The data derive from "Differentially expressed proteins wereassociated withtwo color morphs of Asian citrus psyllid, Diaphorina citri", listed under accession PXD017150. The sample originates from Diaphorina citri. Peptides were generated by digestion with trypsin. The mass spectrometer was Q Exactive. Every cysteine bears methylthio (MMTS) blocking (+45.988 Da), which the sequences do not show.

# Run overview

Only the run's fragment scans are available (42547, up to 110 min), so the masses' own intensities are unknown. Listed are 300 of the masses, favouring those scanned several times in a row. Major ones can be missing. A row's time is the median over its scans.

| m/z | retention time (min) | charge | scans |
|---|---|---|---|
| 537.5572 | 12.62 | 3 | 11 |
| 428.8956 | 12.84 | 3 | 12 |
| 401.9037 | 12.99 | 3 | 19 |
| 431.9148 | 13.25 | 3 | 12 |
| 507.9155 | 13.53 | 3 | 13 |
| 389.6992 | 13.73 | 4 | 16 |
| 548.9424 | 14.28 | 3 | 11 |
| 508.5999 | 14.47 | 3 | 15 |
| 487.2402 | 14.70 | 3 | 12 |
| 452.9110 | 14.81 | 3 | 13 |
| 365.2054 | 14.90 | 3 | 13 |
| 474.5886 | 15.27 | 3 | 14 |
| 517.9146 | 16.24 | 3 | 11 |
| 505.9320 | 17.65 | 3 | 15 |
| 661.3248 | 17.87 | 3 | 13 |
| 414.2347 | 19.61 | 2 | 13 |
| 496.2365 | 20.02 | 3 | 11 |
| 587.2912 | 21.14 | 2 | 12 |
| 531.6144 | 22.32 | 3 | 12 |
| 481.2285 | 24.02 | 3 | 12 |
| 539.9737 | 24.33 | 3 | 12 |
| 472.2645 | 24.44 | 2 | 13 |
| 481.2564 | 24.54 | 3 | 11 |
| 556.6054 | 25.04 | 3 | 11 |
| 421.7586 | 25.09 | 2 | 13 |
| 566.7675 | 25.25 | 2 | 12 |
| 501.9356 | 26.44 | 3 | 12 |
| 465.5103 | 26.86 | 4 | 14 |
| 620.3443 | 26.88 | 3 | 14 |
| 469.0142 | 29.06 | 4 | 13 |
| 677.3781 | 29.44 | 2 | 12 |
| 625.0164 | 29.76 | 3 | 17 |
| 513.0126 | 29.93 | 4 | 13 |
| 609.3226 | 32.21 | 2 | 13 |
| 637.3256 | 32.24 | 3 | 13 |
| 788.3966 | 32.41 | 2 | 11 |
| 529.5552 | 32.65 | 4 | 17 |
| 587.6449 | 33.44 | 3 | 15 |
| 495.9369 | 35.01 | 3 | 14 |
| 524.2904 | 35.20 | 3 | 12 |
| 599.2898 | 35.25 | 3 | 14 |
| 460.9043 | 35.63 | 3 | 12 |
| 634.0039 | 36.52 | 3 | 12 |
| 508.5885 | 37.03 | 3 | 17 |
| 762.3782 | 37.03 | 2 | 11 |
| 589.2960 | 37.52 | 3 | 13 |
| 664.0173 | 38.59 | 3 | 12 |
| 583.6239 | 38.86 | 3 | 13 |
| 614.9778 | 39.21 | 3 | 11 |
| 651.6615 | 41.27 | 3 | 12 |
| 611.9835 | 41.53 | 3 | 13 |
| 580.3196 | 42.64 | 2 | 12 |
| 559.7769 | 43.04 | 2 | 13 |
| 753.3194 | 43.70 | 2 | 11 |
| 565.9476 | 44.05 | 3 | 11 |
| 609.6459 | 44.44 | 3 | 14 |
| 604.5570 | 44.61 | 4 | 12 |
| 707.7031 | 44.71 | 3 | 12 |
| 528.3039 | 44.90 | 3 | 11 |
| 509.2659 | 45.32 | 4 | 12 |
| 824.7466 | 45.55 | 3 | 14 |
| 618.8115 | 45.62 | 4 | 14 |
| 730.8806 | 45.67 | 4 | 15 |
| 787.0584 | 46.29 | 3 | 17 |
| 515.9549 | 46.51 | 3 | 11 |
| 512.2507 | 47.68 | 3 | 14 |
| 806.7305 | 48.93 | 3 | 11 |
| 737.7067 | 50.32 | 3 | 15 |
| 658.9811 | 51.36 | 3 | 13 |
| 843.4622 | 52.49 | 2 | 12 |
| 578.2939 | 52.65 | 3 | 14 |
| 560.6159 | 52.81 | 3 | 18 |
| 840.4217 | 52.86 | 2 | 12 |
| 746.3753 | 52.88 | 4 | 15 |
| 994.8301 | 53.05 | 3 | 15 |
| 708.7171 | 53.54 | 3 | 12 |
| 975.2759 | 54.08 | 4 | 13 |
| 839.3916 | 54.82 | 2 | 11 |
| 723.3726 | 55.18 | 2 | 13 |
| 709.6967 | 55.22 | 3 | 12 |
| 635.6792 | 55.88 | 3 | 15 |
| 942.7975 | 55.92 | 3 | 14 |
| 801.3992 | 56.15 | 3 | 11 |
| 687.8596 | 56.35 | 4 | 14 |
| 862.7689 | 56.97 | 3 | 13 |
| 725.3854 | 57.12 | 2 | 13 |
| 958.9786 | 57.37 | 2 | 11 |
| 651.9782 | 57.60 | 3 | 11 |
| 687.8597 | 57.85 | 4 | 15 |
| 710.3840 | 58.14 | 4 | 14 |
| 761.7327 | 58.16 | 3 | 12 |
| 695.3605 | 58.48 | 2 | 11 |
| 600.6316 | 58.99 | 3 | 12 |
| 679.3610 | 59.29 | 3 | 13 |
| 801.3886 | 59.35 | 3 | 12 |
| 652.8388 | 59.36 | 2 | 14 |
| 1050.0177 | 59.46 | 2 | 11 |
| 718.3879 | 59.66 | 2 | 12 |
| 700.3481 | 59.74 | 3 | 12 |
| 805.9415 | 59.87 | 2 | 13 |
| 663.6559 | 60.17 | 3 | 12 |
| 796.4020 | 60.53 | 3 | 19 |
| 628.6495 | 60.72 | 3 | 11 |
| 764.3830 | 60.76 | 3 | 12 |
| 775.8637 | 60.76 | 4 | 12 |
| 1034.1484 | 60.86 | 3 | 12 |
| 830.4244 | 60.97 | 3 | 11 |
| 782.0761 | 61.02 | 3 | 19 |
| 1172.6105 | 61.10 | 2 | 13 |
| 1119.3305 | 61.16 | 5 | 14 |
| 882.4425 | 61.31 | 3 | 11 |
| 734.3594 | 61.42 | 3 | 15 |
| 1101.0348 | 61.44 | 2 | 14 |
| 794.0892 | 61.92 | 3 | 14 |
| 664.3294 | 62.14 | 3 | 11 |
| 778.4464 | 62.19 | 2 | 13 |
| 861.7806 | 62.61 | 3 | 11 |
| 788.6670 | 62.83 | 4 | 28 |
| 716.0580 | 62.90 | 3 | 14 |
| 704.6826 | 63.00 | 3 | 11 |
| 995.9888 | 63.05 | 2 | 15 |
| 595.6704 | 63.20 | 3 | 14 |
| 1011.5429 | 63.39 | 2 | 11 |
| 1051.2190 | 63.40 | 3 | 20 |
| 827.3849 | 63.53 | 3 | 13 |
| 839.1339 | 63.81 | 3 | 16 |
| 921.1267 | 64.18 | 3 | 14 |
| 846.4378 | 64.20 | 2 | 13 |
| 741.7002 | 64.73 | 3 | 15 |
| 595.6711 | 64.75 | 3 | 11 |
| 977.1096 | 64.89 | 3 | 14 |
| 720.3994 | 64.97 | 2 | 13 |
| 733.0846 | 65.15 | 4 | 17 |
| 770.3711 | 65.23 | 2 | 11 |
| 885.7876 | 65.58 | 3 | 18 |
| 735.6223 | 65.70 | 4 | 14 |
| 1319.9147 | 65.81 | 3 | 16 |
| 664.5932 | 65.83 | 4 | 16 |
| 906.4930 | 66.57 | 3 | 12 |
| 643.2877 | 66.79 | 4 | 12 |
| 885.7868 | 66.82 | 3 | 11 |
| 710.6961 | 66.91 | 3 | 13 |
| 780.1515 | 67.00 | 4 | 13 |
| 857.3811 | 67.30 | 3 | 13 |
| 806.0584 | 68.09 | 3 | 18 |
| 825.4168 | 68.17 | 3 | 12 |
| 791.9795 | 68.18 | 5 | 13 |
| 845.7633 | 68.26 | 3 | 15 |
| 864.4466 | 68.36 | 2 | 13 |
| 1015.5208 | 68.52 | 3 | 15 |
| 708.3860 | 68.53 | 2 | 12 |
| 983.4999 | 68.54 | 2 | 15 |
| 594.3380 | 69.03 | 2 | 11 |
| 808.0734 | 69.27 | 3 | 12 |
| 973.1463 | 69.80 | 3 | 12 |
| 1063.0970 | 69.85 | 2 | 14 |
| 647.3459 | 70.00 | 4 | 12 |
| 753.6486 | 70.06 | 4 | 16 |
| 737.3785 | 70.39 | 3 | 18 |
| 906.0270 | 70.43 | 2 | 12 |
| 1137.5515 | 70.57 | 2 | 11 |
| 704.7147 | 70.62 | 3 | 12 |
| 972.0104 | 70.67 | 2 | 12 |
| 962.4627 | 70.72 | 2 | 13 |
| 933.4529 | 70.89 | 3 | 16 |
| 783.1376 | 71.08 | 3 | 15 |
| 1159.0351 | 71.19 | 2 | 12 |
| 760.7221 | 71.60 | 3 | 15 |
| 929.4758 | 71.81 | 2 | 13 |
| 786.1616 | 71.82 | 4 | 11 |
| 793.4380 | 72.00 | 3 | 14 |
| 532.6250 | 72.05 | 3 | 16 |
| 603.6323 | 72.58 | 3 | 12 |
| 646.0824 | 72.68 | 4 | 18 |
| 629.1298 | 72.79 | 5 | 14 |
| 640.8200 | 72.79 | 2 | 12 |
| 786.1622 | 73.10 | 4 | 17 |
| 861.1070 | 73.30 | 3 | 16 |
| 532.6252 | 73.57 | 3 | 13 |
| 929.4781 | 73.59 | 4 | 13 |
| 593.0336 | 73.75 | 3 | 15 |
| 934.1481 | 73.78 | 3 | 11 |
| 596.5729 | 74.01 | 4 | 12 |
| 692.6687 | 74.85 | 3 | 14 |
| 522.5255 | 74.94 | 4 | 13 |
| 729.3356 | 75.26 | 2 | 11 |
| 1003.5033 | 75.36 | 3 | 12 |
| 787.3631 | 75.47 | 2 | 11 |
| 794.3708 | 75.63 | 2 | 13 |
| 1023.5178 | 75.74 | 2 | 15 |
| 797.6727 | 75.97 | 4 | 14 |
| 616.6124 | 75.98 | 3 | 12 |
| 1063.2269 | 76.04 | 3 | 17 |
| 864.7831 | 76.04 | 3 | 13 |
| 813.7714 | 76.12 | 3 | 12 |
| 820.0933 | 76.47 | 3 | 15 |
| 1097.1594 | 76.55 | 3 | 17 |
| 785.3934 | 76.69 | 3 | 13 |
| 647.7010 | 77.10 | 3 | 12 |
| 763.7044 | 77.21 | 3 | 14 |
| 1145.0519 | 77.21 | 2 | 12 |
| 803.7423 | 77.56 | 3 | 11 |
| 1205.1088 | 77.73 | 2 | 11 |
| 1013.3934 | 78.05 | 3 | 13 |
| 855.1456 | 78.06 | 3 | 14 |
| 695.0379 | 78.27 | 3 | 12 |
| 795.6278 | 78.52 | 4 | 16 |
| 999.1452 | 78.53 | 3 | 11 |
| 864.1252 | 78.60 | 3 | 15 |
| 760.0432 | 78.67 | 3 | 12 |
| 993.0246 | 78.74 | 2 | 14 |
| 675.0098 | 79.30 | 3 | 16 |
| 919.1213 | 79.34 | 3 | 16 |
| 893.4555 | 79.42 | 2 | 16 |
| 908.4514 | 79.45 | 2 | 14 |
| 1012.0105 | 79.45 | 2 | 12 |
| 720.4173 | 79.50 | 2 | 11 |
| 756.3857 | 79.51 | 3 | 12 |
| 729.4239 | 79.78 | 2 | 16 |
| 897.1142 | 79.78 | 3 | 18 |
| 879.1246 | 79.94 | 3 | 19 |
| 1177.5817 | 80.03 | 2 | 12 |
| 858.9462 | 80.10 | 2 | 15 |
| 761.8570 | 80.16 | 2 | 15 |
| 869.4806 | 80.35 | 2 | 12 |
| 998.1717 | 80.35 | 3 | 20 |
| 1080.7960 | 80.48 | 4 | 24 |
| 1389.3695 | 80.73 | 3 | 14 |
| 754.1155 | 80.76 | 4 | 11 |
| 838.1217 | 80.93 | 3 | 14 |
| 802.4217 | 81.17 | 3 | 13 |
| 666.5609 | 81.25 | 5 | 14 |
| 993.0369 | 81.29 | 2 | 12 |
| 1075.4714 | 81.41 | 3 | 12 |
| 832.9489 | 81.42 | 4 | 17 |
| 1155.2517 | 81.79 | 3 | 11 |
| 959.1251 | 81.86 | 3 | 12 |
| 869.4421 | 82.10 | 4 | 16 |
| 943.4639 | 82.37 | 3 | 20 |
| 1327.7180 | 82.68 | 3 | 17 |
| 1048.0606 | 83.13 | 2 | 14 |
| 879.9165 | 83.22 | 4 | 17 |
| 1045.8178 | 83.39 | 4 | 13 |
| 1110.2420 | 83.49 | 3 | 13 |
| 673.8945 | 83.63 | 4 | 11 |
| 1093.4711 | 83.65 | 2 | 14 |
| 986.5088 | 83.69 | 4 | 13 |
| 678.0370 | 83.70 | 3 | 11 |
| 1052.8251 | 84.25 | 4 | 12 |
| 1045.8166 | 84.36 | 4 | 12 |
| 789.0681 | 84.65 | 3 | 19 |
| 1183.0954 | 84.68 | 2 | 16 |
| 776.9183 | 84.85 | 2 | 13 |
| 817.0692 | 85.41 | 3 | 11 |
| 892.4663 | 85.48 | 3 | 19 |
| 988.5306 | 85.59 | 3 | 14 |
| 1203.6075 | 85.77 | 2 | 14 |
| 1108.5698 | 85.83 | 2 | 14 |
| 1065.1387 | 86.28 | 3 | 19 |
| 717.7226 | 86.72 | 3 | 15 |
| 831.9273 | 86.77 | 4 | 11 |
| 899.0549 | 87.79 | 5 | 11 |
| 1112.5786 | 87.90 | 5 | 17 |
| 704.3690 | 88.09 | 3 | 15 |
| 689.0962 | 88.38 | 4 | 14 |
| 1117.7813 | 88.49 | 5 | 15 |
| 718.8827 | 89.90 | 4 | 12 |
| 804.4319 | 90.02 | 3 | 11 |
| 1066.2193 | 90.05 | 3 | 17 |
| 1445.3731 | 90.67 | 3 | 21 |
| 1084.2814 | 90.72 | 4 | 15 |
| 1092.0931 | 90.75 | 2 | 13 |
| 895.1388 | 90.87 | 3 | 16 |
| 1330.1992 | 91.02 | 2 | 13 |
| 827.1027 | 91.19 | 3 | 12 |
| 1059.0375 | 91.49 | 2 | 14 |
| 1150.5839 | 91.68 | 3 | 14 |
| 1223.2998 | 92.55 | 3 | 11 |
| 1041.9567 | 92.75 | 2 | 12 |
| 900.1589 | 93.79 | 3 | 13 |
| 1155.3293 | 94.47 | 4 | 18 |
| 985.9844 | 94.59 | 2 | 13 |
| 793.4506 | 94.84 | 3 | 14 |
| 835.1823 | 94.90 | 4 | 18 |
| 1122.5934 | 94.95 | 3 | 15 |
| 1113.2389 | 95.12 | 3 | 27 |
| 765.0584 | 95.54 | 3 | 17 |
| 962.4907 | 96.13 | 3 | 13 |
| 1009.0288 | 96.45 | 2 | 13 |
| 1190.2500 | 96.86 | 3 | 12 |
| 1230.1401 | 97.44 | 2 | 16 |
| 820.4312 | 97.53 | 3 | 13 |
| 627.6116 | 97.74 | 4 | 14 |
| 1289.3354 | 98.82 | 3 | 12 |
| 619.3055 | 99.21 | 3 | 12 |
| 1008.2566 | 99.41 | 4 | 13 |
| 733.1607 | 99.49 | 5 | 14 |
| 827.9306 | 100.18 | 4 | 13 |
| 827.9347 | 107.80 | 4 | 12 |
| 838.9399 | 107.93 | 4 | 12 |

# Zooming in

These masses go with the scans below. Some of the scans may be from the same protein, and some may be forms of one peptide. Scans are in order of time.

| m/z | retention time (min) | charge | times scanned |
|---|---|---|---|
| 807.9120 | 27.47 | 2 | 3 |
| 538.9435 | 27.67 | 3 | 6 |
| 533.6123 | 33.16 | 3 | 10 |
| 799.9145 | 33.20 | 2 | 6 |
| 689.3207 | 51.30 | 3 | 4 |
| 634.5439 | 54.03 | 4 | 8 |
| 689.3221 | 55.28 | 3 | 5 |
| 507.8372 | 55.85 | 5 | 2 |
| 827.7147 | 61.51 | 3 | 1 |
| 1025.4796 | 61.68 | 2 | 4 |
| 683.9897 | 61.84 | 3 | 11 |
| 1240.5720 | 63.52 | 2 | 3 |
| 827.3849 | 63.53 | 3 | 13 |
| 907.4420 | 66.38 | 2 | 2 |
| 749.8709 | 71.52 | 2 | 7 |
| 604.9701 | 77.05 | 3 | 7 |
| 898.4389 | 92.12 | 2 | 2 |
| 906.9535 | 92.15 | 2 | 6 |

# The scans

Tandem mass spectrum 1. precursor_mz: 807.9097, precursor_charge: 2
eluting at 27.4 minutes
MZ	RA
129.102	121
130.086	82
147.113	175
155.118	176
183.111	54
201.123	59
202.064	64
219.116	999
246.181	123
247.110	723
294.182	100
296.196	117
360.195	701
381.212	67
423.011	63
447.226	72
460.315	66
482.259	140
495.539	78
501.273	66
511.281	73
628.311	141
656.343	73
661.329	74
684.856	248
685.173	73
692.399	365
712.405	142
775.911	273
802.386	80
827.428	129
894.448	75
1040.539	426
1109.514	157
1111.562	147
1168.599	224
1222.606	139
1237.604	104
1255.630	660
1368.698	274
Peak assignments:
- 147.11: y1
- 246.18: y2
- 460.32: y4
- 712.41: y6
- 827.43: y7
- 1040.54: y10
- 1111.56: y11
- 1168.60: y12
- 1255.63: y13
- 628.31: y13^2
- 1368.70: y14
- 684.86: y14^2
- 247.11: b2
- 360.20: b3
- 447.23: b4
- 129.10: y1-H2O
- 130.09: y1-NH3
- 1237.60: y13-H2O
- 183.11: b2-CH4SO
- 296.20: b3-CH4SO
- 219.12: a2
- 775.91: prec-CH4SO^2
- 201.12: internal-LS
What it could be:
#1 M(ox)VLSGAGGVDHDTLVK, 99%
Source protein: Mitochondrial-processing peptidase subunit beta (LOC103512280, A0A1S3D669)

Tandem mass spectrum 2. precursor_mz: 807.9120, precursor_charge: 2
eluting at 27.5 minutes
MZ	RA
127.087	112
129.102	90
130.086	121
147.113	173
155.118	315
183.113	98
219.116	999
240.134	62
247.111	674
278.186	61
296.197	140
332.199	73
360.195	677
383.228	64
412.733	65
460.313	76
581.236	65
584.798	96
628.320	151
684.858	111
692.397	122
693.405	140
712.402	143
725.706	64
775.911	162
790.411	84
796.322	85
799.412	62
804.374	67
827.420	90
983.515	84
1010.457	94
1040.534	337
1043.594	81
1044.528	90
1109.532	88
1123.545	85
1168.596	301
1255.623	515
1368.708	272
The same precursor as scan 1 and at about the same time. Shared peaks include scan 1's y6, y7, y10, y12, y13, y13^2, y14 and y14^2.
Peak assignments:
- 147.11: y1
- 460.31: y4
- 712.40: y6
- 827.42: y7
- 983.52: y9
- 1040.53: y10
- 1168.60: y12
- 584.80: y12^2
- 1255.62: y13
- 628.32: y13^2
- 1368.71: y14
- 684.86: y14^2
- 247.11: b2
- 360.20: b3
- 129.10: y1-H2O
- 130.09: y1-NH3
- 183.11: b2-CH4SO
- 296.20: b3-CH4SO
- 383.23: b4-CH4SO
- 219.12: a2
- 332.20: a3
- 775.91: prec-CH4SO^2
What it could be:
#1 M(ox)VLSGAGGVDHDTLVK, 99%
Source protein: Mitochondrial-processing peptidase subunit beta (LOC103512280, A0A1S3D669)

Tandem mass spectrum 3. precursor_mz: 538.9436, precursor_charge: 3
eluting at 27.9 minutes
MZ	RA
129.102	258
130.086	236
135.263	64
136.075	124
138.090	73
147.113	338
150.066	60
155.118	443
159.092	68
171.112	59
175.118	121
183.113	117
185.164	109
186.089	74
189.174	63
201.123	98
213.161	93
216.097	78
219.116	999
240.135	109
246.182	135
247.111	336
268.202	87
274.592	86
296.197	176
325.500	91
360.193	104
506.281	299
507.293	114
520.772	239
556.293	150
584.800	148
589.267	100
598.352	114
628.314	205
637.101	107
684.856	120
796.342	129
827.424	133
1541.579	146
Same neutral mass as scan 2, in a different charge state and at about the same time. Shared peaks include that scan's b2, b3, y1, y7, y12^2, y13^2 and y14^2.
Peak assignments:
- 147.11: y1
- 246.18: y2
- 827.42: y7
- 520.77: y10^2
- 556.29: y11^2
- 584.80: y12^2
- 628.31: y13^2
- 684.86: y14^2
- 247.11: b2
- 360.19: b3
- 129.10: y1-H2O
- 130.09: y1-NH3
- 183.11: b2-CH4SO
- 296.20: b3-CH4SO
- 219.12: a2
- 185.16: internal-VL-CO
- 186.09: internal-GAG
- 201.12: internal-LS
- 213.16: internal-VL
- 216.10: internal-SGA
What it could be:
#1 M(ox)VLSGAGGVDHDTLVK, 99%
Source protein: Mitochondrial-processing peptidase subunit beta (LOC103512280, A0A1S3D669)

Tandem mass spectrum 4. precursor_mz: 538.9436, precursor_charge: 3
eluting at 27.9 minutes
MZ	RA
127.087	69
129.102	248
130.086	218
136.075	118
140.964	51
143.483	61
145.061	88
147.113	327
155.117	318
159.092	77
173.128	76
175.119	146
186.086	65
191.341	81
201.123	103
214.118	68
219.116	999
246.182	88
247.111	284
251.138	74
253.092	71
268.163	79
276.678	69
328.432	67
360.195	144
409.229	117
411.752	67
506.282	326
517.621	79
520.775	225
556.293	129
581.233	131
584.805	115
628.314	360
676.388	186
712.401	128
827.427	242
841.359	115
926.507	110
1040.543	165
The same precursor as scan 3 and at about the same time. Recurring here: scan 3's b3, y1, y2, y7, y10^2, y11^2, y12^2 and y13^2.
Peak assignments:
- 147.11: y1
- 246.18: y2
- 712.40: y6
- 827.43: y7
- 926.51: y8
- 1040.54: y10
- 520.78: y10^2
- 556.29: y11^2
- 584.81: y12^2
- 628.31: y13^2
- 247.11: b2
- 360.20: b3
- 129.10: y1-H2O
- 130.09: y1-NH3
- 219.12: a2
- 145.06: internal-SG
- 173.13: internal-LS-CO
- 186.09: internal-GAG
- 201.12: internal-LS
- 214.12: internal-GGV
- 253.09: internal-DH
What it could be:
#1 M(ox)VLSGAGGVDHDTLVK, 99%
Source protein: Mitochondrial-processing peptidase subunit beta (LOC103512280, A0A1S3D669)

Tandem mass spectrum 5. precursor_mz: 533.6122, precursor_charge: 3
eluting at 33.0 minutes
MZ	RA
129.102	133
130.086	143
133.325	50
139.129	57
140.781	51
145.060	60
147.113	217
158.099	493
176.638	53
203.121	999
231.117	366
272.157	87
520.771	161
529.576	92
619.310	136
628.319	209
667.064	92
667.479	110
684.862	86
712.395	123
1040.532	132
Compared with scan 1, the neutral mass is about 15.99 Da lighter. Shared peaks include scan 1's y1, y6, y10, y13^2 and y14^2. Shifted by that mass: that scan's b2 to 231.12.
Peak assignments:
- 147.11: y1
- 712.40: y6
- 1040.53: y10
- 520.77: y10^2
- 628.32: y13^2
- 684.86: y14^2
- 231.12: b2
- 129.10: y1-H2O
- 130.09: y1-NH3
- 619.31: y13-H2O^2
- 203.12: a2
- 145.06: internal-SG
What it could be:
#1 MVLSGAGGVDHDTLVK, 90%
Source protein: Mitochondrial-processing peptidase subunit beta (LOC103512280, A0A1S3D669)

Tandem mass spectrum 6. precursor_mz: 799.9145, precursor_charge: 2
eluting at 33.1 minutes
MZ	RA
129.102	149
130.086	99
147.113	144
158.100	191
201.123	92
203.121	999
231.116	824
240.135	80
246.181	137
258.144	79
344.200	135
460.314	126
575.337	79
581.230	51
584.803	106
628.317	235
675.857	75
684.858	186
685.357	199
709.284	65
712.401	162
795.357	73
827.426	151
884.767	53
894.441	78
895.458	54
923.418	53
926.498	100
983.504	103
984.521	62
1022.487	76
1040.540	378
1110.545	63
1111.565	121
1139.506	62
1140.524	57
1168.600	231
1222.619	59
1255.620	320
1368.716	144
The same neutral mass as scan 5, at another charge and at about the same time. The peaks in common include that scan's b2, y1, y6, y10, y13^2 and y14^2.
Peak assignments:
- 147.11: y1
- 246.18: y2
- 460.31: y4
- 575.34: y5
- 712.40: y6
- 827.43: y7
- 926.50: y8
- 983.50: y9
- 1040.54: y10
- 1111.57: y11
- 1168.60: y12
- 584.80: y12^2
- 1255.62: y13
- 628.32: y13^2
- 1368.72: y14
- 684.86: y14^2
- 231.12: b2
- 344.20: b3
- 1139.51: b12
- 129.10: y1-H2O
- 130.09: y1-NH3
- 675.86: y14-H2O^2
- 203.12: a2
- 201.12: internal-LS
- 240.14: internal-LSG-H2O
- 258.14: internal-LSG
- 685.36: y14^2 isotope
What it could be:
#1 MVLSGAGGVDHDTLVK, 99%
Source protein: Mitochondrial-processing peptidase subunit beta (LOC103512280, A0A1S3D669)

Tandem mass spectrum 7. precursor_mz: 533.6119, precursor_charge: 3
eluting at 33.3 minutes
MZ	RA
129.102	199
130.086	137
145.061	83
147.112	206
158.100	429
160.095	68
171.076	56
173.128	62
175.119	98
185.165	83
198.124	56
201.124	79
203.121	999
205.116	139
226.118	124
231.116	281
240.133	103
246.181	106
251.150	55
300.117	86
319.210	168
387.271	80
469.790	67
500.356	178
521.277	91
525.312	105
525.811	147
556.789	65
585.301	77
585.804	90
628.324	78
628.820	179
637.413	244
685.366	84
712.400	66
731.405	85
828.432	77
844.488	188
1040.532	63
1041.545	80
The same neutral mass as scan 6, in a different charge state and at about the same time. The peaks in common include that scan's b2, y1, y2, y6, y10 and y13^2.
Peak assignments:
- 147.11: y1
- 246.18: y2
- 712.40: y6
- 1040.53: y10
- 628.32: y13^2
- 231.12: b2
- 129.10: y1-H2O
- 130.09: y1-NH3
- 203.12: a2
What it could be:
#1 MVLSGAGGVDHDTLVK, 90%
Source protein: Mitochondrial-processing peptidase subunit beta (LOC103512280, A0A1S3D669)

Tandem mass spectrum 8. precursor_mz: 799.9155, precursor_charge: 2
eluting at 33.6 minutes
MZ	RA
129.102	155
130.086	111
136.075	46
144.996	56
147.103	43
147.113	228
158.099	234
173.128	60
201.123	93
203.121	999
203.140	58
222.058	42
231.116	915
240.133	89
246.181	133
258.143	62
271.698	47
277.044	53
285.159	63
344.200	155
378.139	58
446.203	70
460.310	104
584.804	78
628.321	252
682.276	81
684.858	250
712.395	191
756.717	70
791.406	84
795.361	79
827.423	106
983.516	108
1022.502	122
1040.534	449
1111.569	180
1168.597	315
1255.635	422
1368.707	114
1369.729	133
Same neutral mass as scan 5, in a different charge state. Recurring here: that scan's b2, y1, y6, y10, y13^2 and y14^2.
Peak assignments:
- 147.11: y1
- 246.18: y2
- 460.31: y4
- 712.40: y6
- 827.42: y7
- 983.52: y9
- 1040.53: y10
- 1111.57: y11
- 1168.60: y12
- 584.80: y12^2
- 1255.64: y13
- 628.32: y13^2
- 1368.71: y14
- 684.86: y14^2
- 231.12: b2
- 344.20: b3
- 129.10: y1-H2O
- 130.09: y1-NH3
- 203.12: a2
- 791.41: prec-NH3^2
- 173.13: internal-LS-CO
- 201.12: internal-LS
- 240.13: internal-LSG-H2O
- 258.14: internal-LSG
What it could be:
#1 MVLSGAGGVDHDTLVK, 99%
Source protein: Mitochondrial-processing peptidase subunit beta (LOC103512280, A0A1S3D669)

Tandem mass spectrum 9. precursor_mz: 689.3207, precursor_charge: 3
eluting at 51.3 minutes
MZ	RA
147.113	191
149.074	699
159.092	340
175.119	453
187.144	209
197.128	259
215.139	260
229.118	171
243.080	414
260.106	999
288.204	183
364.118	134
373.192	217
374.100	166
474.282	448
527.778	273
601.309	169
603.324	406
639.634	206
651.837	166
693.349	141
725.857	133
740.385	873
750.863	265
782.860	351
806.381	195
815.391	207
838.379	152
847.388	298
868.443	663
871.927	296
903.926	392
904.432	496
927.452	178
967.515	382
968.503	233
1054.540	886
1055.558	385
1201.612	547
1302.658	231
Peak assignments:
- 175.12: y1
- 288.20: y2
- 474.28: y3
- 603.32: y4
- 740.39: y5
- 868.44: y6
- 967.52: y7
- 1054.54: y8
- 527.78: y8^2
- 1201.61: y9
- 601.31: y9^2
- 1302.66: y10
- 651.84: y10^2
- 782.86: y12^2
- 847.39: y13^2
- 903.93: y14^2
- 260.11: b2
- 373.19: b3
- 750.86: y12-CH4SO^2
- 815.39: y13-CH4SO^2
- 838.38: y13-H2O^2
- 871.93: y14-CH4SO^2
- 243.08: b2-NH3
- 364.12: internal-DM(ox)T
- 159.09: Imm-W
- 904.43: y14^2 isotope
What it could be:
#1 MQLEDM(ox)TFSVQHEWIR, 99%
Source protein: Mitochondrial-processing peptidase subunit beta (LOC103512280, A0A1S3D669)

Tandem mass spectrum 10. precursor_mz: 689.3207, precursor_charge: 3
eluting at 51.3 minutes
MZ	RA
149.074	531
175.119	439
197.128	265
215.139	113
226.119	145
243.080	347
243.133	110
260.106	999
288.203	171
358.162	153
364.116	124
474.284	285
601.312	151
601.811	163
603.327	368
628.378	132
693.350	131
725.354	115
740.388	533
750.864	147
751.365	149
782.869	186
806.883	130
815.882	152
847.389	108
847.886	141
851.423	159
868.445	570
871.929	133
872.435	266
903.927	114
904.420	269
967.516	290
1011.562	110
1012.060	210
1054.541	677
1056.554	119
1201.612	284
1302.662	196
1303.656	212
Same precursor as scan 9 and at about the same time. Recurring here: that scan's y7, y8, y9, y9^2, y10, y12^2, y13^2 and y14^2.
Peak assignments:
- 175.12: y1
- 288.20: y2
- 474.28: y3
- 603.33: y4
- 740.39: y5
- 868.45: y6
- 967.52: y7
- 1054.54: y8
- 1201.61: y9
- 601.31: y9^2
- 1302.66: y10
- 725.35: y11^2
- 782.87: y12^2
- 847.39: y13^2
- 903.93: y14^2
- 260.11: b2
- 851.42: y6-NH3
- 693.35: y11-CH4SO^2
- 750.86: y12-CH4SO^2
- 871.93: y14-CH4SO^2
- 243.08: b2-NH3
- 215.14: internal-LE-CO
- 243.13: internal-LE
- 358.16: internal-LED
- 364.12: internal-DM(ox)T
- 601.81: y9^2 isotope
- 751.37: y12-CH4SO^2 isotope
- 847.89: y13^2 isotope
- 872.44: y14-CH4SO^2 isotope
- 1303.66: y10 isotope
What it could be:
#1 MQLEDM(ox)TFSVQHEWIR, 99%
Source protein: Mitochondrial-processing peptidase subunit beta (LOC103512280, A0A1S3D669)

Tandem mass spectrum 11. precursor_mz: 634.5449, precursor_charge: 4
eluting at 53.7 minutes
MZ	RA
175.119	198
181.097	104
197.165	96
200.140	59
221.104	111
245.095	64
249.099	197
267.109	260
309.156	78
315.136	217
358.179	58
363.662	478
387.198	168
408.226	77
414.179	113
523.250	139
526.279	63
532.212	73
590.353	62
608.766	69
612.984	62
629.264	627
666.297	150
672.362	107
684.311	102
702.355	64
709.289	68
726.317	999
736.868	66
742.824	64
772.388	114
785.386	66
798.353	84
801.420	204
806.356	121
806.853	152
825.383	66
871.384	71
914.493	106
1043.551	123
Peak assignments:
- 175.12: y1
- 532.21: y4
- 629.26: y5
- 315.14: y5^2
- 726.32: y6
- 363.66: y6^2
- 825.38: y7
- 267.11: b2
- 414.18: b3
- 684.31: b6
- 806.36: b15^2
- 709.29: y6-NH3
- 249.10: b2-H2O
- 666.30: b6-H2O
- 309.16: internal-PPN
- 408.23: internal-PPNV
- 523.25: internal-PPNVD
- 806.85: b15^2 isotope
What it could be:
#1 EHFGNVKPPNVDCAGVVPPAHCR, 90%
Source protein: Mitochondrial-processing peptidase subunit beta (LOC103512280, A0A1S3D669)

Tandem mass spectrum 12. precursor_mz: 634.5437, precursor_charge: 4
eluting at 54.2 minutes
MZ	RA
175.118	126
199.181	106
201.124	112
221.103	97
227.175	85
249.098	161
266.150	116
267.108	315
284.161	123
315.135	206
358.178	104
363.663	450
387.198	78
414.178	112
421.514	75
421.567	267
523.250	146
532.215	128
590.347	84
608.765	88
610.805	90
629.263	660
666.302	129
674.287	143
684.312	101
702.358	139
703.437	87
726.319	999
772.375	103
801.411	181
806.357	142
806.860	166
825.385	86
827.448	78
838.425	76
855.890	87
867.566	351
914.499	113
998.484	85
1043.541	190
The same precursor as scan 11. Recurring here: scan 11's b15^2, y1, y4, y5, y5^2, y6, y6^2 and y7.
Peak assignments:
- 175.12: y1
- 532.22: y4
- 629.26: y5
- 315.14: y5^2
- 726.32: y6
- 363.66: y6^2
- 825.39: y7
- 267.11: b2
- 414.18: b3
- 684.31: b6
- 806.36: b15^2
- 855.89: b16^2
- 249.10: b2-H2O
- 666.30: b6-H2O
- 266.15: internal-PPA
- 523.25: internal-PPNVD
- 806.86: b15^2 isotope
What it could be:
#1 EHFGNVKPPNVDCAGVVPPAHCR, 90%
Source protein: Mitochondrial-processing peptidase subunit beta (LOC103512280, A0A1S3D669)

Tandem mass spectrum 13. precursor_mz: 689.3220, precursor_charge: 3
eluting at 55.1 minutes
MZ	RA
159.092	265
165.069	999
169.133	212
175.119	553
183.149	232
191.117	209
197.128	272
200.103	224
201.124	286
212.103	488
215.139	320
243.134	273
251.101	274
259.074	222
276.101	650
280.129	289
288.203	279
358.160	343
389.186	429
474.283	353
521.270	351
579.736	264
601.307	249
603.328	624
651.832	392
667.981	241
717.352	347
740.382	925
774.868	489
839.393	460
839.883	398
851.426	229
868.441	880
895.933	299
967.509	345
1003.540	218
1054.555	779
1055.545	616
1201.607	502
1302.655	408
Same precursor as scan 9, but 4 min later. A modification may sit on another residue here, which would move the fragments between the two sites. The peaks in common include that scan's y5, y6, y7, y8, y9, y9^2, y10 and y10^2.
Peak assignments:
- 175.12: y1
- 288.20: y2
- 474.28: y3
- 603.33: y4
- 740.38: y5
- 868.44: y6
- 967.51: y7
- 1054.56: y8
- 1201.61: y9
- 601.31: y9^2
- 1302.66: y10
- 651.83: y10^2
- 717.35: y11^2
- 774.87: y12^2
- 839.39: y13^2
- 895.93: y14^2
- 276.10: b2
- 389.19: b3
- 851.43: y6-NH3
- 212.10: b2-CH4SO
- 259.07: b2-NH3
- 215.14: internal-LE-CO
- 243.13: internal-LE
- 358.16: internal-LED
- 159.09: Imm-W
What it could be:
#1 M(ox)QLEDMTFSVQHEWIR, 99%
Source protein: Mitochondrial-processing peptidase subunit beta (LOC103512280, A0A1S3D669)

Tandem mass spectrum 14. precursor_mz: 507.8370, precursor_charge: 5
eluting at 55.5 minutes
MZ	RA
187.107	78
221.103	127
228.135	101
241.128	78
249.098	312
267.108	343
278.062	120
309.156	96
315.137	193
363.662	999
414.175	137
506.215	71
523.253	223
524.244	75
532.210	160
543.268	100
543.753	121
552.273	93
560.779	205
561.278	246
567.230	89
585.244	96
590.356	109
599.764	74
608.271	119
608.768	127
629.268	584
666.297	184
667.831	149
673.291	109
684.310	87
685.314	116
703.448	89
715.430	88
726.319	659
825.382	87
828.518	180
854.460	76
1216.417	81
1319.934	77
Same neutral mass as scan 11, in a different charge state, but 2 min later. The peaks in common include scan 11's b3, b6, y4, y5, y5^2, y6, y6^2 and y7.
Peak assignments:
- 532.21: y4
- 629.27: y5
- 315.14: y5^2
- 726.32: y6
- 363.66: y6^2
- 825.38: y7
- 267.11: b2
- 414.18: b3
- 585.24: b5
- 684.31: b6
- 560.78: b10^2
- 667.83: b12^2
- 249.10: b2-H2O
- 567.23: b5-H2O
- 666.30: b6-H2O
- 552.27: b10-NH3^2
- 228.14: internal-AGV
- 278.06: internal-CAG
- 309.16: internal-PPN
- 523.25: internal-PPNVD
- 561.28: b10^2 isotope
What it could be:
#1 EHFGNVKPPNVDCAGVVPPAHCR, 90%
Source protein: Mitochondrial-processing peptidase subunit beta (LOC103512280, A0A1S3D669)

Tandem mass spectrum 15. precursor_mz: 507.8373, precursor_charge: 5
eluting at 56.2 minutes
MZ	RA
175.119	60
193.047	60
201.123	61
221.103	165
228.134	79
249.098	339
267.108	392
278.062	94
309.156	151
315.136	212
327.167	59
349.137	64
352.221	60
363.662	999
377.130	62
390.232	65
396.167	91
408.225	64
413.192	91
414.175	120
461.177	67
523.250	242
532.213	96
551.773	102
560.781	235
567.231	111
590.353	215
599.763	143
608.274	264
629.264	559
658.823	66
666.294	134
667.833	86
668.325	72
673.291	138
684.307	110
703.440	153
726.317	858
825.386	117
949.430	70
Same neutral mass as scan 11, at another charge, but 2 min later. The peaks in common include scan 11's b6, y1, y4, y5, y5^2, y6, y6^2 and y7.
Peak assignments:
- 175.12: y1
- 461.18: y3
- 532.21: y4
- 629.26: y5
- 315.14: y5^2
- 726.32: y6
- 363.66: y6^2
- 825.39: y7
- 267.11: b2
- 414.18: b3
- 684.31: b6
- 560.78: b10^2
- 667.83: b12^2
- 249.10: b2-H2O
- 396.17: b3-H2O
- 567.23: b5-H2O
- 666.29: b6-H2O
- 551.77: b10-H2O^2
- 658.82: b12-H2O^2
- 228.13: internal-AGV
- 278.06: internal-CAG
- 309.16: internal-PPN
- 377.13: internal-CAGV
- 408.23: internal-PPNV
- 523.25: internal-PPNVD
What it could be:
#1 EHFGNVKPPNVDCAGVVPPAHCR, 99%
Source protein: Mitochondrial-processing peptidase subunit beta (LOC103512280, A0A1S3D669)

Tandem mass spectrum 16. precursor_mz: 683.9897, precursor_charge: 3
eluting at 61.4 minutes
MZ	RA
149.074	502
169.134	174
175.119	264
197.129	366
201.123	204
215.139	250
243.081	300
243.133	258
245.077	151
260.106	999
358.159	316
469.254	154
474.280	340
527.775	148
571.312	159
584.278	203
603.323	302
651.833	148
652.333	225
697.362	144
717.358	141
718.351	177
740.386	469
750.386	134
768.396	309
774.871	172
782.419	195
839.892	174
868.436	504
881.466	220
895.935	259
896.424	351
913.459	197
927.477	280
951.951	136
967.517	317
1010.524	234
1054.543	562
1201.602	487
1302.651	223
Relative to scan 9, this peptide measures about 15.99 Da lighter. Shared peaks include that scan's y5, y6, y7, y8, y8^2, y9, y10 and y10^2. Moved by the same mass, divided by the ion's charge: that scan's y12^2 to 774.87, y14^2 to 895.94.
Peak assignments:
- 175.12: y1
- 474.28: y3
- 603.32: y4
- 740.39: y5
- 868.44: y6
- 967.52: y7
- 1054.54: y8
- 527.78: y8^2
- 1201.60: y9
- 1302.65: y10
- 651.83: y10^2
- 717.36: y11^2
- 774.87: y12^2
- 895.94: y14^2
- 260.11: b2
- 243.08: b2-NH3
- 215.14: internal-LE-CO
- 243.13: internal-LE
- 245.08: internal-ED
- 358.16: internal-LED
- 652.33: y10^2 isotope
What it could be:
#1 MQLEDMTFSVQHEWIR, 99%
Source protein: Mitochondrial-processing peptidase subunit beta (LOC103512280, A0A1S3D669)

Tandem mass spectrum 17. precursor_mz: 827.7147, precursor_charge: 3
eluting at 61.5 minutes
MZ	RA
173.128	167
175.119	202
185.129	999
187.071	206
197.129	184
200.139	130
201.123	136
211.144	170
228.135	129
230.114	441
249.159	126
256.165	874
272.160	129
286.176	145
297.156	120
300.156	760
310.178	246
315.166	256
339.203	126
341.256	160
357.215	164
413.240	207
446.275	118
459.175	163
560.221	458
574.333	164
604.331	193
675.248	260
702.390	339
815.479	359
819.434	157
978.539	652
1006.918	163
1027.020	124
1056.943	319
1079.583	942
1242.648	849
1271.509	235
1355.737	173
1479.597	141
Peak assignments:
- 310.18: y2
- 459.18: y3
- 560.22: y4
- 675.25: y5
- 1271.51: y10
- 1479.60: y12
- 1056.94: y18^2
- 185.13: b2
- 256.17: b3
- 286.18: internal-AIT
- 357.22: internal-AAIT
What it could be:
#1 LAAITAEQGFAHSFQSFN(deam)TCYK, 90%
Source protein: Mitochondrial-processing peptidase subunit beta (LOC103512280, A0A1S3D669)

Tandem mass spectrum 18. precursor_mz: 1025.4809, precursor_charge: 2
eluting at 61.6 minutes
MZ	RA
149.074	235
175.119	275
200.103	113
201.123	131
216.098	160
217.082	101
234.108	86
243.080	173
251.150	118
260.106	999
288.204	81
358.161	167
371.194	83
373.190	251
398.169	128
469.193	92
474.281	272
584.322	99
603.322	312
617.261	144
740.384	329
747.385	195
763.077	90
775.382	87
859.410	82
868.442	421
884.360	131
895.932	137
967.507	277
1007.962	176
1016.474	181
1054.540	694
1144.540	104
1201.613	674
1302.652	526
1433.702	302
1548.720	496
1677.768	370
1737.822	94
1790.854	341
The same neutral mass as scan 16, in a different charge state and at about the same time. Recurring here: that scan's y4, y5, y6, y7, y8, y9, y10 and y14^2.
Peak assignments:
- 175.12: y1
- 288.20: y2
- 474.28: y3
- 603.32: y4
- 740.38: y5
- 868.44: y6
- 967.51: y7
- 1054.54: y8
- 1201.61: y9
- 1302.65: y10
- 1433.70: y11
- 1548.72: y12
- 1677.77: y13
- 1790.85: y14
- 895.93: y14^2
- 260.11: b2
- 373.19: b3
- 617.26: b5
- 243.08: b2-NH3
- 1016.47: prec-H2O^2
- 358.16: internal-LED
- 371.19: internal-QLE
What it could be:
#1 MQLEDMTFSVQHEWIR, 99%
Source protein: Mitochondrial-processing peptidase subunit beta (LOC103512280, A0A1S3D669)

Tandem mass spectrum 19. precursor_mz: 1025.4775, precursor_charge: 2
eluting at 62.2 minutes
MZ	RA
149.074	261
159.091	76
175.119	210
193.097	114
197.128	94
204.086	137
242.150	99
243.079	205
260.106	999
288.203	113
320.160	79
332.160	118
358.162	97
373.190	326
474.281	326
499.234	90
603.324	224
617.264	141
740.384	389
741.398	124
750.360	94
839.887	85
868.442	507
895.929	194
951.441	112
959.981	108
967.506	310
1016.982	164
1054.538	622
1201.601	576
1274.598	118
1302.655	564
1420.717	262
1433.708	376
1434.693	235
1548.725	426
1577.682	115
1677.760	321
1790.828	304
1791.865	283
The same precursor as scan 18. The peaks in common include scan 18's y7, y8, y9, y10, y11, y12, y13 and y14^2.
Peak assignments:
- 175.12: y1
- 288.20: y2
- 474.28: y3
- 603.32: y4
- 740.38: y5
- 868.44: y6
- 967.51: y7
- 1054.54: y8
- 1201.60: y9
- 1302.66: y10
- 1433.71: y11
- 1548.73: y12
- 1677.76: y13
- 895.93: y14^2
- 260.11: b2
- 373.19: b3
- 617.26: b5
- 951.44: y15-NH3^2
- 243.08: b2-NH3
- 242.15: internal-QL
- 358.16: internal-LED
- 159.09: Imm-W
What it could be:
#1 MQLEDMTFSVQHEWIR, 99%
Source protein: Mitochondrial-processing peptidase subunit beta (LOC103512280, A0A1S3D669)

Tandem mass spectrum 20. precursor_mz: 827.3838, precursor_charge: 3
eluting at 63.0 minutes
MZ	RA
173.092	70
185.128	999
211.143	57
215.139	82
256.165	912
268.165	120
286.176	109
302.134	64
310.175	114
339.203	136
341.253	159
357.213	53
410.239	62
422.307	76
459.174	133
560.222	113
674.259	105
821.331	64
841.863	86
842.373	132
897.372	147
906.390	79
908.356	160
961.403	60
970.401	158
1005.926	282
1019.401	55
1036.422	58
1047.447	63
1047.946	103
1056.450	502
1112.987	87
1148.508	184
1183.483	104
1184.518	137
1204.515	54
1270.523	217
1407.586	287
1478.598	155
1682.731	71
Against scan 17, the neutral mass is about 0.99 Da lighter. The peaks in common include scan 17's b2, b3, y2, y3 and y4. Shifted by that mass, divided by the ion's charge: scan 17's y5 to 674.26, y10 to 1270.52, y12 to 1478.60, y18^2 to 1056.45.
Peak assignments:
- 310.18: y2
- 459.17: y3
- 560.22: y4
- 674.26: y5
- 821.33: y6
- 908.36: y7
- 1036.42: y8
- 1183.48: y9
- 1270.52: y10
- 1407.59: y11
- 1478.60: y12
- 1682.73: y14
- 841.86: y14^2
- 970.40: y16^2
- 1005.93: y17^2
- 1056.45: y18^2
- 1112.99: y19^2
- 1148.51: y20^2
- 185.13: b2
- 256.17: b3
- 1019.40: y8-NH3
- 897.37: y15-NH3^2
- 961.40: y16-H2O^2
- 1047.45: y18-H2O^2
- 1047.95: y18-NH3^2
- 173.09: internal-TA
- 215.14: internal-IT
- 268.17: internal-AIT-H2O
- 286.18: internal-AIT
- 302.13: internal-TAE
- 357.21: internal-AAIT
What it could be:
#1 LAAITAEQGFAHSFQSFNTCYK, 99%
Source protein: Mitochondrial-processing peptidase subunit beta (LOC103512280, A0A1S3D669)

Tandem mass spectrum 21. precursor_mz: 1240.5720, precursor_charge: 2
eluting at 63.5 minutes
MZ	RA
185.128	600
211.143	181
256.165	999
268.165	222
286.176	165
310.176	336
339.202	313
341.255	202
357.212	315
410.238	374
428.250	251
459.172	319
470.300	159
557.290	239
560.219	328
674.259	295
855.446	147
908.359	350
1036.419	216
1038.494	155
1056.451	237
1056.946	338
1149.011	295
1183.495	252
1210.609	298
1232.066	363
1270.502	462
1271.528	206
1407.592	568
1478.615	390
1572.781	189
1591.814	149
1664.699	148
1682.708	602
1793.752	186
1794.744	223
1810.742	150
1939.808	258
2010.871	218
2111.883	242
The same neutral mass as scan 20, in a different charge state and at about the same time. The peaks in common include that scan's y7, y8, y9, y10, y11, y12, y14 and y18^2.
Peak assignments:
- 310.18: y2
- 459.17: y3
- 560.22: y4
- 674.26: y5
- 908.36: y7
- 1036.42: y8
- 1183.50: y9
- 1270.50: y10
- 1407.59: y11
- 1478.62: y12
- 1682.71: y14
- 1810.74: y15
- 1939.81: y16
- 2010.87: y17
- 2111.88: y18
- 1056.45: y18^2
- 185.13: b2
- 256.17: b3
- 470.30: b5
- 855.45: b9
- 1210.61: b12
- 1572.78: b15
- 1664.70: y14-H2O
- 1793.75: y15-NH3
- 1232.07: prec-NH3^2
- 268.17: internal-AIT-H2O
- 286.18: internal-AIT
- 357.21: internal-AAIT
- 1056.95: y18^2 isotope
- 1794.74: y15-NH3 isotope
What it could be:
#1 LAAITAEQGFAHSFQSFNTCYK, 99%
Source protein: Mitochondrial-processing peptidase subunit beta (LOC103512280, A0A1S3D669)

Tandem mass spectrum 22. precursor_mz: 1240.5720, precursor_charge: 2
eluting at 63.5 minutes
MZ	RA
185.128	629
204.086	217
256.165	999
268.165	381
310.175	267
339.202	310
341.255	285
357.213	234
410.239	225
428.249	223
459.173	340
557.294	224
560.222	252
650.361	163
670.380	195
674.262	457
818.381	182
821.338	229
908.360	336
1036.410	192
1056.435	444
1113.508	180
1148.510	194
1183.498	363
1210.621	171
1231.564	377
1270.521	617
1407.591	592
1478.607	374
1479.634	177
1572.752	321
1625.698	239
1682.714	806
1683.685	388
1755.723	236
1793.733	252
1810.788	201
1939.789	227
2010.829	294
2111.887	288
The same precursor as scan 21 and at about the same time. Shared peaks include scan 21's y10, y11, y12, y14, y16, y17, y18 and y18^2.
Peak assignments:
- 310.18: y2
- 459.17: y3
- 560.22: y4
- 674.26: y5
- 821.34: y6
- 908.36: y7
- 1036.41: y8
- 1183.50: y9
- 1270.52: y10
- 1407.59: y11
- 1478.61: y12
- 1625.70: y13
- 1682.71: y14
- 1810.79: y15
- 1939.79: y16
- 2010.83: y17
- 2111.89: y18
- 1056.44: y18^2
- 1148.51: y20^2
- 185.13: b2
- 256.17: b3
- 670.38: b7
- 1210.62: b12
- 1572.75: b15
- 1793.73: y15-NH3
- 1231.56: prec-H2O^2
- 357.21: internal-AAIT
What it could be:
#1 LAAITAEQGFAHSFQSFNTCYK, 99%
Source protein: Mitochondrial-processing peptidase subunit beta (LOC103512280, A0A1S3D669)

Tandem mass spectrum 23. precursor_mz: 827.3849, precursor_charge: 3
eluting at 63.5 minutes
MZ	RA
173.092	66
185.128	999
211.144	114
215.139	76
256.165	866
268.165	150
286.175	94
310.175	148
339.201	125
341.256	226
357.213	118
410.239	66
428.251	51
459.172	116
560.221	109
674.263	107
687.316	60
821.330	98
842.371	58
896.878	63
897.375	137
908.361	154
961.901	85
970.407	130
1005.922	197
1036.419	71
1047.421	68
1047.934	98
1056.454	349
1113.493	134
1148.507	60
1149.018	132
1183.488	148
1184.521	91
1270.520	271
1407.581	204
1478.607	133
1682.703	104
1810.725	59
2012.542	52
Same precursor as scan 20. Recurring here: that scan's y10, y11, y12, y14, y16^2, y17^2, y18^2 and y20^2.
Peak assignments:
- 310.18: y2
- 459.17: y3
- 560.22: y4
- 674.26: y5
- 821.33: y6
- 908.36: y7
- 1036.42: y8
- 1183.49: y9
- 1270.52: y10
- 1407.58: y11
- 1478.61: y12
- 1682.70: y14
- 970.41: y16^2
- 1005.92: y17^2
- 1056.45: y18^2
- 1148.51: y20^2
- 185.13: b2
- 256.17: b3
- 896.88: y15-H2O^2
- 897.38: y15-NH3^2
- 961.90: y16-NH3^2
- 1047.93: y18-NH3^2
- 173.09: internal-TA
- 215.14: internal-IT
- 268.17: internal-AIT-H2O
- 286.18: internal-AIT
- 357.21: internal-AAIT
- 1149.02: y20^2 isotope
What it could be:
#1 LAAITAEQGFAHSFQSFNTCYK, 99%
Source protein: Mitochondrial-processing peptidase subunit beta (LOC103512280, A0A1S3D669)

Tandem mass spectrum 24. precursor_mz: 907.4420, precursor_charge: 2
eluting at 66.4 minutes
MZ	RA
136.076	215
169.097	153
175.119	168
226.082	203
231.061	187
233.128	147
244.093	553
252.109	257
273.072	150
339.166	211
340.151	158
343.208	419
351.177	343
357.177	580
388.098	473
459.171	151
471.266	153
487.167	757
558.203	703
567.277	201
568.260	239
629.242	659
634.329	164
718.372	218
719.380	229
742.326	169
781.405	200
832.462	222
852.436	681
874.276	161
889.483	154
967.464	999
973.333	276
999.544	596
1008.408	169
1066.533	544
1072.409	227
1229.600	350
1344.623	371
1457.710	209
Peak assignments:
- 175.12: y1
- 343.21: y3
- 471.27: y4
- 634.33: y5
- 781.41: y6
- 852.44: y7
- 967.46: y8
- 1066.53: y9
- 1229.60: y10
- 1344.62: y11
- 1457.71: y12
- 244.09: b2
- 357.18: b3
- 226.08: b2-H2O
- 339.17: b3-H2O
- 340.15: b3-NH3
- 567.28: b5-H2O
- 568.26: b5-NH3
- 169.10: internal-PA
- 136.08: Imm-Y
What it could be:
#1 QDLLDYVN(deam)AFYQPAR, 99%
Source protein: Mitochondrial-processing peptidase subunit beta (LOC103512280, A0A1S3D669)

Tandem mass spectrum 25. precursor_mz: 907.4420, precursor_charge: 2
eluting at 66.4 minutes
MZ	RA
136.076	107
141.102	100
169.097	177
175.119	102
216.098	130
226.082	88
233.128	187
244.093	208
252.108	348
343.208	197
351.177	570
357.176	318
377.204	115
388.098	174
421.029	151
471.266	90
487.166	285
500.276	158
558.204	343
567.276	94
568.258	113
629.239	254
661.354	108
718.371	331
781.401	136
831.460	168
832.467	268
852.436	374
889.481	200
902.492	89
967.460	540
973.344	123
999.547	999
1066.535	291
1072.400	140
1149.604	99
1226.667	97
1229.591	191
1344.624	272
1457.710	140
The same precursor as scan 24 and at about the same time. Shared peaks include scan 24's y4, y6, y7, y8, y9, y10, y11 and y12.
Peak assignments:
- 175.12: y1
- 343.21: y3
- 471.27: y4
- 781.40: y6
- 852.44: y7
- 967.46: y8
- 1066.54: y9
- 1229.59: y10
- 1344.62: y11
- 1457.71: y12
- 244.09: b2
- 357.18: b3
- 226.08: b2-H2O
- 567.28: b5-H2O
- 568.26: b5-NH3
- 216.10: a2
- 136.08: Imm-Y
What it could be:
#1 QDLLDYVN(deam)AFYQPAR, 99%
Source protein: Mitochondrial-processing peptidase subunit beta (LOC103512280, A0A1S3D669)

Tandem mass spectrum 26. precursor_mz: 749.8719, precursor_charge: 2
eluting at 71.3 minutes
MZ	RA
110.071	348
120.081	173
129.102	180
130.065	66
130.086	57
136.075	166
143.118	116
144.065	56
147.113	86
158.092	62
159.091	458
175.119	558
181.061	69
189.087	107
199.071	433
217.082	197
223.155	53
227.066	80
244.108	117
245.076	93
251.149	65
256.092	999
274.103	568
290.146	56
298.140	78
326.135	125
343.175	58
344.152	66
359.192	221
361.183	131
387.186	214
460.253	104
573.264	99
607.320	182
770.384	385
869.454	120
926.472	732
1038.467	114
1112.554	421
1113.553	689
Peak assignments:
- 175.12: y1
- 290.15: y2
- 361.18: y3
- 460.25: y4
- 607.32: y5
- 770.38: y6
- 869.45: y7
- 926.47: y8
- 1112.55: y9
- 217.08: b2
- 274.10: b3
- 387.19: b4
- 573.26: b5
- 158.09: y1-NH3
- 343.18: y3-H2O
- 199.07: b2-H2O
- 256.09: b3-H2O
- 189.09: a2
- 359.19: a4
- 244.11: internal-WG
- 120.08: Imm-F
- 136.08: Imm-Y
- 159.09: Imm-W
What it could be:
#1 DTGLWGVYFVADR, 99%
Source protein: Mitochondrial-processing peptidase subunit beta (LOC103512280, A0A1S3D669)

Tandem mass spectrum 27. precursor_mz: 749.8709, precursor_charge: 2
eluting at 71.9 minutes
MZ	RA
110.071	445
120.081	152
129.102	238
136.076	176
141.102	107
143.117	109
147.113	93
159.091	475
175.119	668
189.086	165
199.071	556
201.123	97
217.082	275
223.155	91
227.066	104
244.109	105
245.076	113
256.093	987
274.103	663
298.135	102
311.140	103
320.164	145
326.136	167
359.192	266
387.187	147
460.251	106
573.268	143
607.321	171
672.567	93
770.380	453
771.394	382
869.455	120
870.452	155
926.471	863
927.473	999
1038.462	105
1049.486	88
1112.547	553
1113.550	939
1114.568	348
Same precursor as scan 26. Shared peaks include that scan's b5, y1, y4, y5, y6, y7, y8 and y9.
Peak assignments:
- 175.12: y1
- 460.25: y4
- 607.32: y5
- 770.38: y6
- 869.46: y7
- 926.47: y8
- 1112.55: y9
- 217.08: b2
- 274.10: b3
- 387.19: b4
- 573.27: b5
- 199.07: b2-H2O
- 256.09: b3-H2O
- 189.09: a2
- 359.19: a4
- 244.11: internal-WG
- 311.14: internal-YF
- 120.08: Imm-F
- 136.08: Imm-Y
- 159.09: Imm-W
- 927.47: y8 isotope
What it could be:
#1 DTGLWGVYFVADR, 99%
Source protein: Mitochondrial-processing peptidase subunit beta (LOC103512280, A0A1S3D669)

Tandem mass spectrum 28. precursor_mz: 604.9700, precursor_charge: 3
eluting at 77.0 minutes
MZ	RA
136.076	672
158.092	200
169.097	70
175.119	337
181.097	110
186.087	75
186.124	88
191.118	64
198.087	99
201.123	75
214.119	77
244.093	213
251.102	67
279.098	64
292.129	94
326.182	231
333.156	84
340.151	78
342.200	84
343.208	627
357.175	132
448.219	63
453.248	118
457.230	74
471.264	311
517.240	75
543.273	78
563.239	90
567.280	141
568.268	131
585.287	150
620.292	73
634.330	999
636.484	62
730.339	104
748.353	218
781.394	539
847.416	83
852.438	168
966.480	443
Against scan 24, this peptide measures about 0.98 Da lighter. The peaks in common include scan 24's b2, b3, y1, y3, y4, y5, y6 and y7. Shifted by that mass: scan 24's y8 to 966.48.
Peak assignments:
- 175.12: y1
- 343.21: y3
- 471.26: y4
- 634.33: y5
- 781.39: y6
- 852.44: y7
- 966.48: y8
- 244.09: b2
- 357.18: b3
- 585.29: b5
- 748.35: b6
- 847.42: b7
- 158.09: y1-NH3
- 326.18: y3-NH3
- 340.15: b3-NH3
- 567.28: b5-H2O
- 568.27: b5-NH3
- 730.34: b6-H2O
- 169.10: internal-PA
- 186.09: internal-NA
- 186.12: internal-VN-CO
- 214.12: internal-VN
- 251.10: internal-DY-CO
- 279.10: internal-DY
- 292.13: internal-YQ
- 333.16: internal-NAF
- 342.20: internal-DLL
- 448.22: internal-YVNA
- 457.23: internal-DLLD
- 136.08: Imm-Y
What it could be:
#1 QDLLDYVNAFYQPAR, 99%
Source protein: Mitochondrial-processing peptidase subunit beta (LOC103512280, A0A1S3D669)

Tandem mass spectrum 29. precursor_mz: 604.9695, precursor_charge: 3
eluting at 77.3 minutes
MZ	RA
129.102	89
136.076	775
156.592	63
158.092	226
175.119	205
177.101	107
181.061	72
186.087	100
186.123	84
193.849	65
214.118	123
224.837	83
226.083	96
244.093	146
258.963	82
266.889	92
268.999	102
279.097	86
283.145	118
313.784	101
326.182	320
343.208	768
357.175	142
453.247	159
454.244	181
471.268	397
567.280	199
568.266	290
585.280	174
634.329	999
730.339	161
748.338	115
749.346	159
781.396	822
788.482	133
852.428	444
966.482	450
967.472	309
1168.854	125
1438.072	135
Same precursor as scan 28 and at about the same time. Shared peaks include that scan's b6, y1, y3, y4, y5, y6, y7 and y8.
Peak assignments:
- 175.12: y1
- 343.21: y3
- 471.27: y4
- 634.33: y5
- 781.40: y6
- 852.43: y7
- 966.48: y8
- 244.09: b2
- 357.18: b3
- 585.28: b5
- 748.34: b6
- 158.09: y1-NH3
- 326.18: y3-NH3
- 454.24: y4-NH3
- 226.08: b2-H2O
- 567.28: b5-H2O
- 568.27: b5-NH3
- 730.34: b6-H2O
- 186.09: internal-NA
- 186.12: internal-VN-CO
- 214.12: internal-VN
- 279.10: internal-DY
- 136.08: Imm-Y
What it could be:
#1 QDLLDYVNAFYQPAR, 99%
Source protein: Mitochondrial-processing peptidase subunit beta (LOC103512280, A0A1S3D669)

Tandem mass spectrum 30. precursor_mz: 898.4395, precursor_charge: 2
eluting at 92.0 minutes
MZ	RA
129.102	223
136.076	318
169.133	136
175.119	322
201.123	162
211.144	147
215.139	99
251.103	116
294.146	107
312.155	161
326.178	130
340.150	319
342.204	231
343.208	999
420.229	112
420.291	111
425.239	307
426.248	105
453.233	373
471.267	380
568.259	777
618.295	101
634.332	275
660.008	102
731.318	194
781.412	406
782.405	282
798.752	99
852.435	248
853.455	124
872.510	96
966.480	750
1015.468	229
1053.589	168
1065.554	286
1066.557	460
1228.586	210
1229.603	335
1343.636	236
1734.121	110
Compared with scan 29, this peptide measures about 17.02 Da lighter. Recurring here: that scan's y1, y3, y4, y5, y7 and y8. Shifted by that mass: that scan's b3 to 340.15, b5 to 568.26, b6 to 731.32.
Peak assignments:
- 175.12: y1
- 343.21: y3
- 471.27: y4
- 634.33: y5
- 852.44: y7
- 966.48: y8
- 1065.55: y9
- 1343.64: y11
- 340.15: b3
- 453.23: b4
- 568.26: b5
- 731.32: b6
- 1015.47: b9
- 326.18: y3-NH3
- 312.16: a3
- 425.24: a4
- 342.20: internal-DLL
- 136.08: Imm-Y
What it could be:
#1 (pyro)-QDLLDYVNAFYQPAR, 99%
Source protein: Mitochondrial-processing peptidase subunit beta (LOC103512280, A0A1S3D669)

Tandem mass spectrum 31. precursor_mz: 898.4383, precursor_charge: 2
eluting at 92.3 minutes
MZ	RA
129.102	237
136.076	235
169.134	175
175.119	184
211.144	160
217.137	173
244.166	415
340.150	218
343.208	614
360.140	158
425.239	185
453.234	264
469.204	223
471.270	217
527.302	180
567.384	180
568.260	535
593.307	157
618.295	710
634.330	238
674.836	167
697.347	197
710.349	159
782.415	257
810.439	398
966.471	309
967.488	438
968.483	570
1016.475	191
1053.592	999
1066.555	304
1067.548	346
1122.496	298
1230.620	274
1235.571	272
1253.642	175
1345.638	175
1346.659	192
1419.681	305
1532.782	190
Same precursor as scan 30 and at about the same time. Shared peaks include scan 30's b3, b4, b5, y1, y3, y4, y5 and y8.
Peak assignments:
- 175.12: y1
- 343.21: y3
- 471.27: y4
- 634.33: y5
- 966.47: y8
- 340.15: b3
- 453.23: b4
- 568.26: b5
- 425.24: a4
- 136.08: Imm-Y
What it could be:
#1 (pyro)-QDLLDYVNAFYQPAR, 99%
Source protein: Mitochondrial-processing peptidase subunit beta (LOC103512280, A0A1S3D669)

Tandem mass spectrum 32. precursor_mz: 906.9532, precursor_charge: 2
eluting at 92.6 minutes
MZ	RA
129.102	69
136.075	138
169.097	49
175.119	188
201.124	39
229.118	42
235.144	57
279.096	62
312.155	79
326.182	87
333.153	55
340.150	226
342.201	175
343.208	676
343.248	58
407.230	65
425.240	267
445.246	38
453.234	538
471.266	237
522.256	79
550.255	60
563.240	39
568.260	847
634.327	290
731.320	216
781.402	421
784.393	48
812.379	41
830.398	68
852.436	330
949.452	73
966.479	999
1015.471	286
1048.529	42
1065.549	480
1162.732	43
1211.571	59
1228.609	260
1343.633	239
Same neutral mass as scan 28, in a different charge state, but 16 min later. Recurring here: scan 28's y1, y3, y4, y5, y6, y7 and y8.
Peak assignments:
- 175.12: y1
- 343.21: y3
- 471.27: y4
- 634.33: y5
- 781.40: y6
- 852.44: y7
- 966.48: y8
- 1065.55: y9
- 1228.61: y10
- 1343.63: y11
- 326.18: y3-NH3
- 949.45: y8-NH3
- 1048.53: y9-NH3
- 340.15: b3-NH3
- 453.23: b4-NH3
- 568.26: b5-NH3
- 731.32: b6-NH3
- 830.40: b7-NH3
- 1015.47: b9-NH3
- 169.10: internal-PA
- 201.12: internal-DL-CO
- 229.12: internal-DL
- 279.10: internal-DY
- 333.15: internal-NAF
- 342.20: internal-DLL
- 136.08: Imm-Y
What it could be:
#1 QDLLDYVNAFYQPAR, 99%
Source protein: Mitochondrial-processing peptidase subunit beta (LOC103512280, A0A1S3D669)

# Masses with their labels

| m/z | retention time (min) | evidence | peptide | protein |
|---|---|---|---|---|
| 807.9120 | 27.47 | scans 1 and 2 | M(ox)VLSGAGGVDHDTLVK | Mitochondrial-processing peptidase subunit beta (A0A1S3D669) |
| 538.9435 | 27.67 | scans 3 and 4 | M(ox)VLSGAGGVDHDTLVK | Mitochondrial-processing peptidase subunit beta (A0A1S3D669) |
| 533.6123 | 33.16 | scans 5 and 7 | MVLSGAGGVDHDTLVK | Mitochondrial-processing peptidase subunit beta (A0A1S3D669) |
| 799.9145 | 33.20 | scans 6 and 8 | MVLSGAGGVDHDTLVK | Mitochondrial-processing peptidase subunit beta (A0A1S3D669) |
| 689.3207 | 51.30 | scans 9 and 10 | MQLEDM(ox)TFSVQHEWIR | Mitochondrial-processing peptidase subunit beta (A0A1S3D669) |
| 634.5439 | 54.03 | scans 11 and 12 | EHFGNVKPPNVDCAGVVPPAHCR | Mitochondrial-processing peptidase subunit beta (A0A1S3D669) |
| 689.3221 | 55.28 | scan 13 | M(ox)QLEDMTFSVQHEWIR | Mitochondrial-processing peptidase subunit beta (A0A1S3D669) |
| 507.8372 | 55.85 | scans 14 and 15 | EHFGNVKPPNVDCAGVVPPAHCR | Mitochondrial-processing peptidase subunit beta (A0A1S3D669) |
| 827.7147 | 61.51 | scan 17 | LAAITAEQGFAHSFQSFN(deam)TCYK | Mitochondrial-processing peptidase subunit beta (A0A1S3D669) |
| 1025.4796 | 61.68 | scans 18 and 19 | MQLEDMTFSVQHEWIR | Mitochondrial-processing peptidase subunit beta (A0A1S3D669) |
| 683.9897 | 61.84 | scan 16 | MQLEDMTFSVQHEWIR | Mitochondrial-processing peptidase subunit beta (A0A1S3D669) |
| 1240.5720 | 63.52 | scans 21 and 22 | LAAITAEQGFAHSFQSFNTCYK | Mitochondrial-processing peptidase subunit beta (A0A1S3D669) |
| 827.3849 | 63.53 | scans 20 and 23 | LAAITAEQGFAHSFQSFNTCYK | Mitochondrial-processing peptidase subunit beta (A0A1S3D669) |
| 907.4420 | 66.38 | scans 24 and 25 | QDLLDYVN(deam)AFYQPAR | Mitochondrial-processing peptidase subunit beta (A0A1S3D669) |
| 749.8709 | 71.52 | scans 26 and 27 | DTGLWGVYFVADR | Mitochondrial-processing peptidase subunit beta (A0A1S3D669) |
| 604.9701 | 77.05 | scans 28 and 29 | QDLLDYVNAFYQPAR | Mitochondrial-processing peptidase subunit beta (A0A1S3D669) |
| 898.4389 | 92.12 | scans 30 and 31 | (pyro)-QDLLDYVNAFYQPAR | Mitochondrial-processing peptidase subunit beta (A0A1S3D669) |
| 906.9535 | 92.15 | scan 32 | QDLLDYVNAFYQPAR | Mitochondrial-processing peptidase subunit beta (A0A1S3D669) |

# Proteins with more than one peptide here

- Scans 1, 2, 3, 4, 5, 6, 7, 8, 9, 10, 11, 12, 13, 14, 15, 16, 17, 18, 19, 20, 21, 22, 23, 24, 25, 26, 27, 28, 29, 30, 31 and 32: 6 peptides of Mitochondrial-processing peptidase subunit beta (LOC103512280, A0A1S3D669). These scans cover residues 119-149, 153-175 and 234-284 of its 386 residues.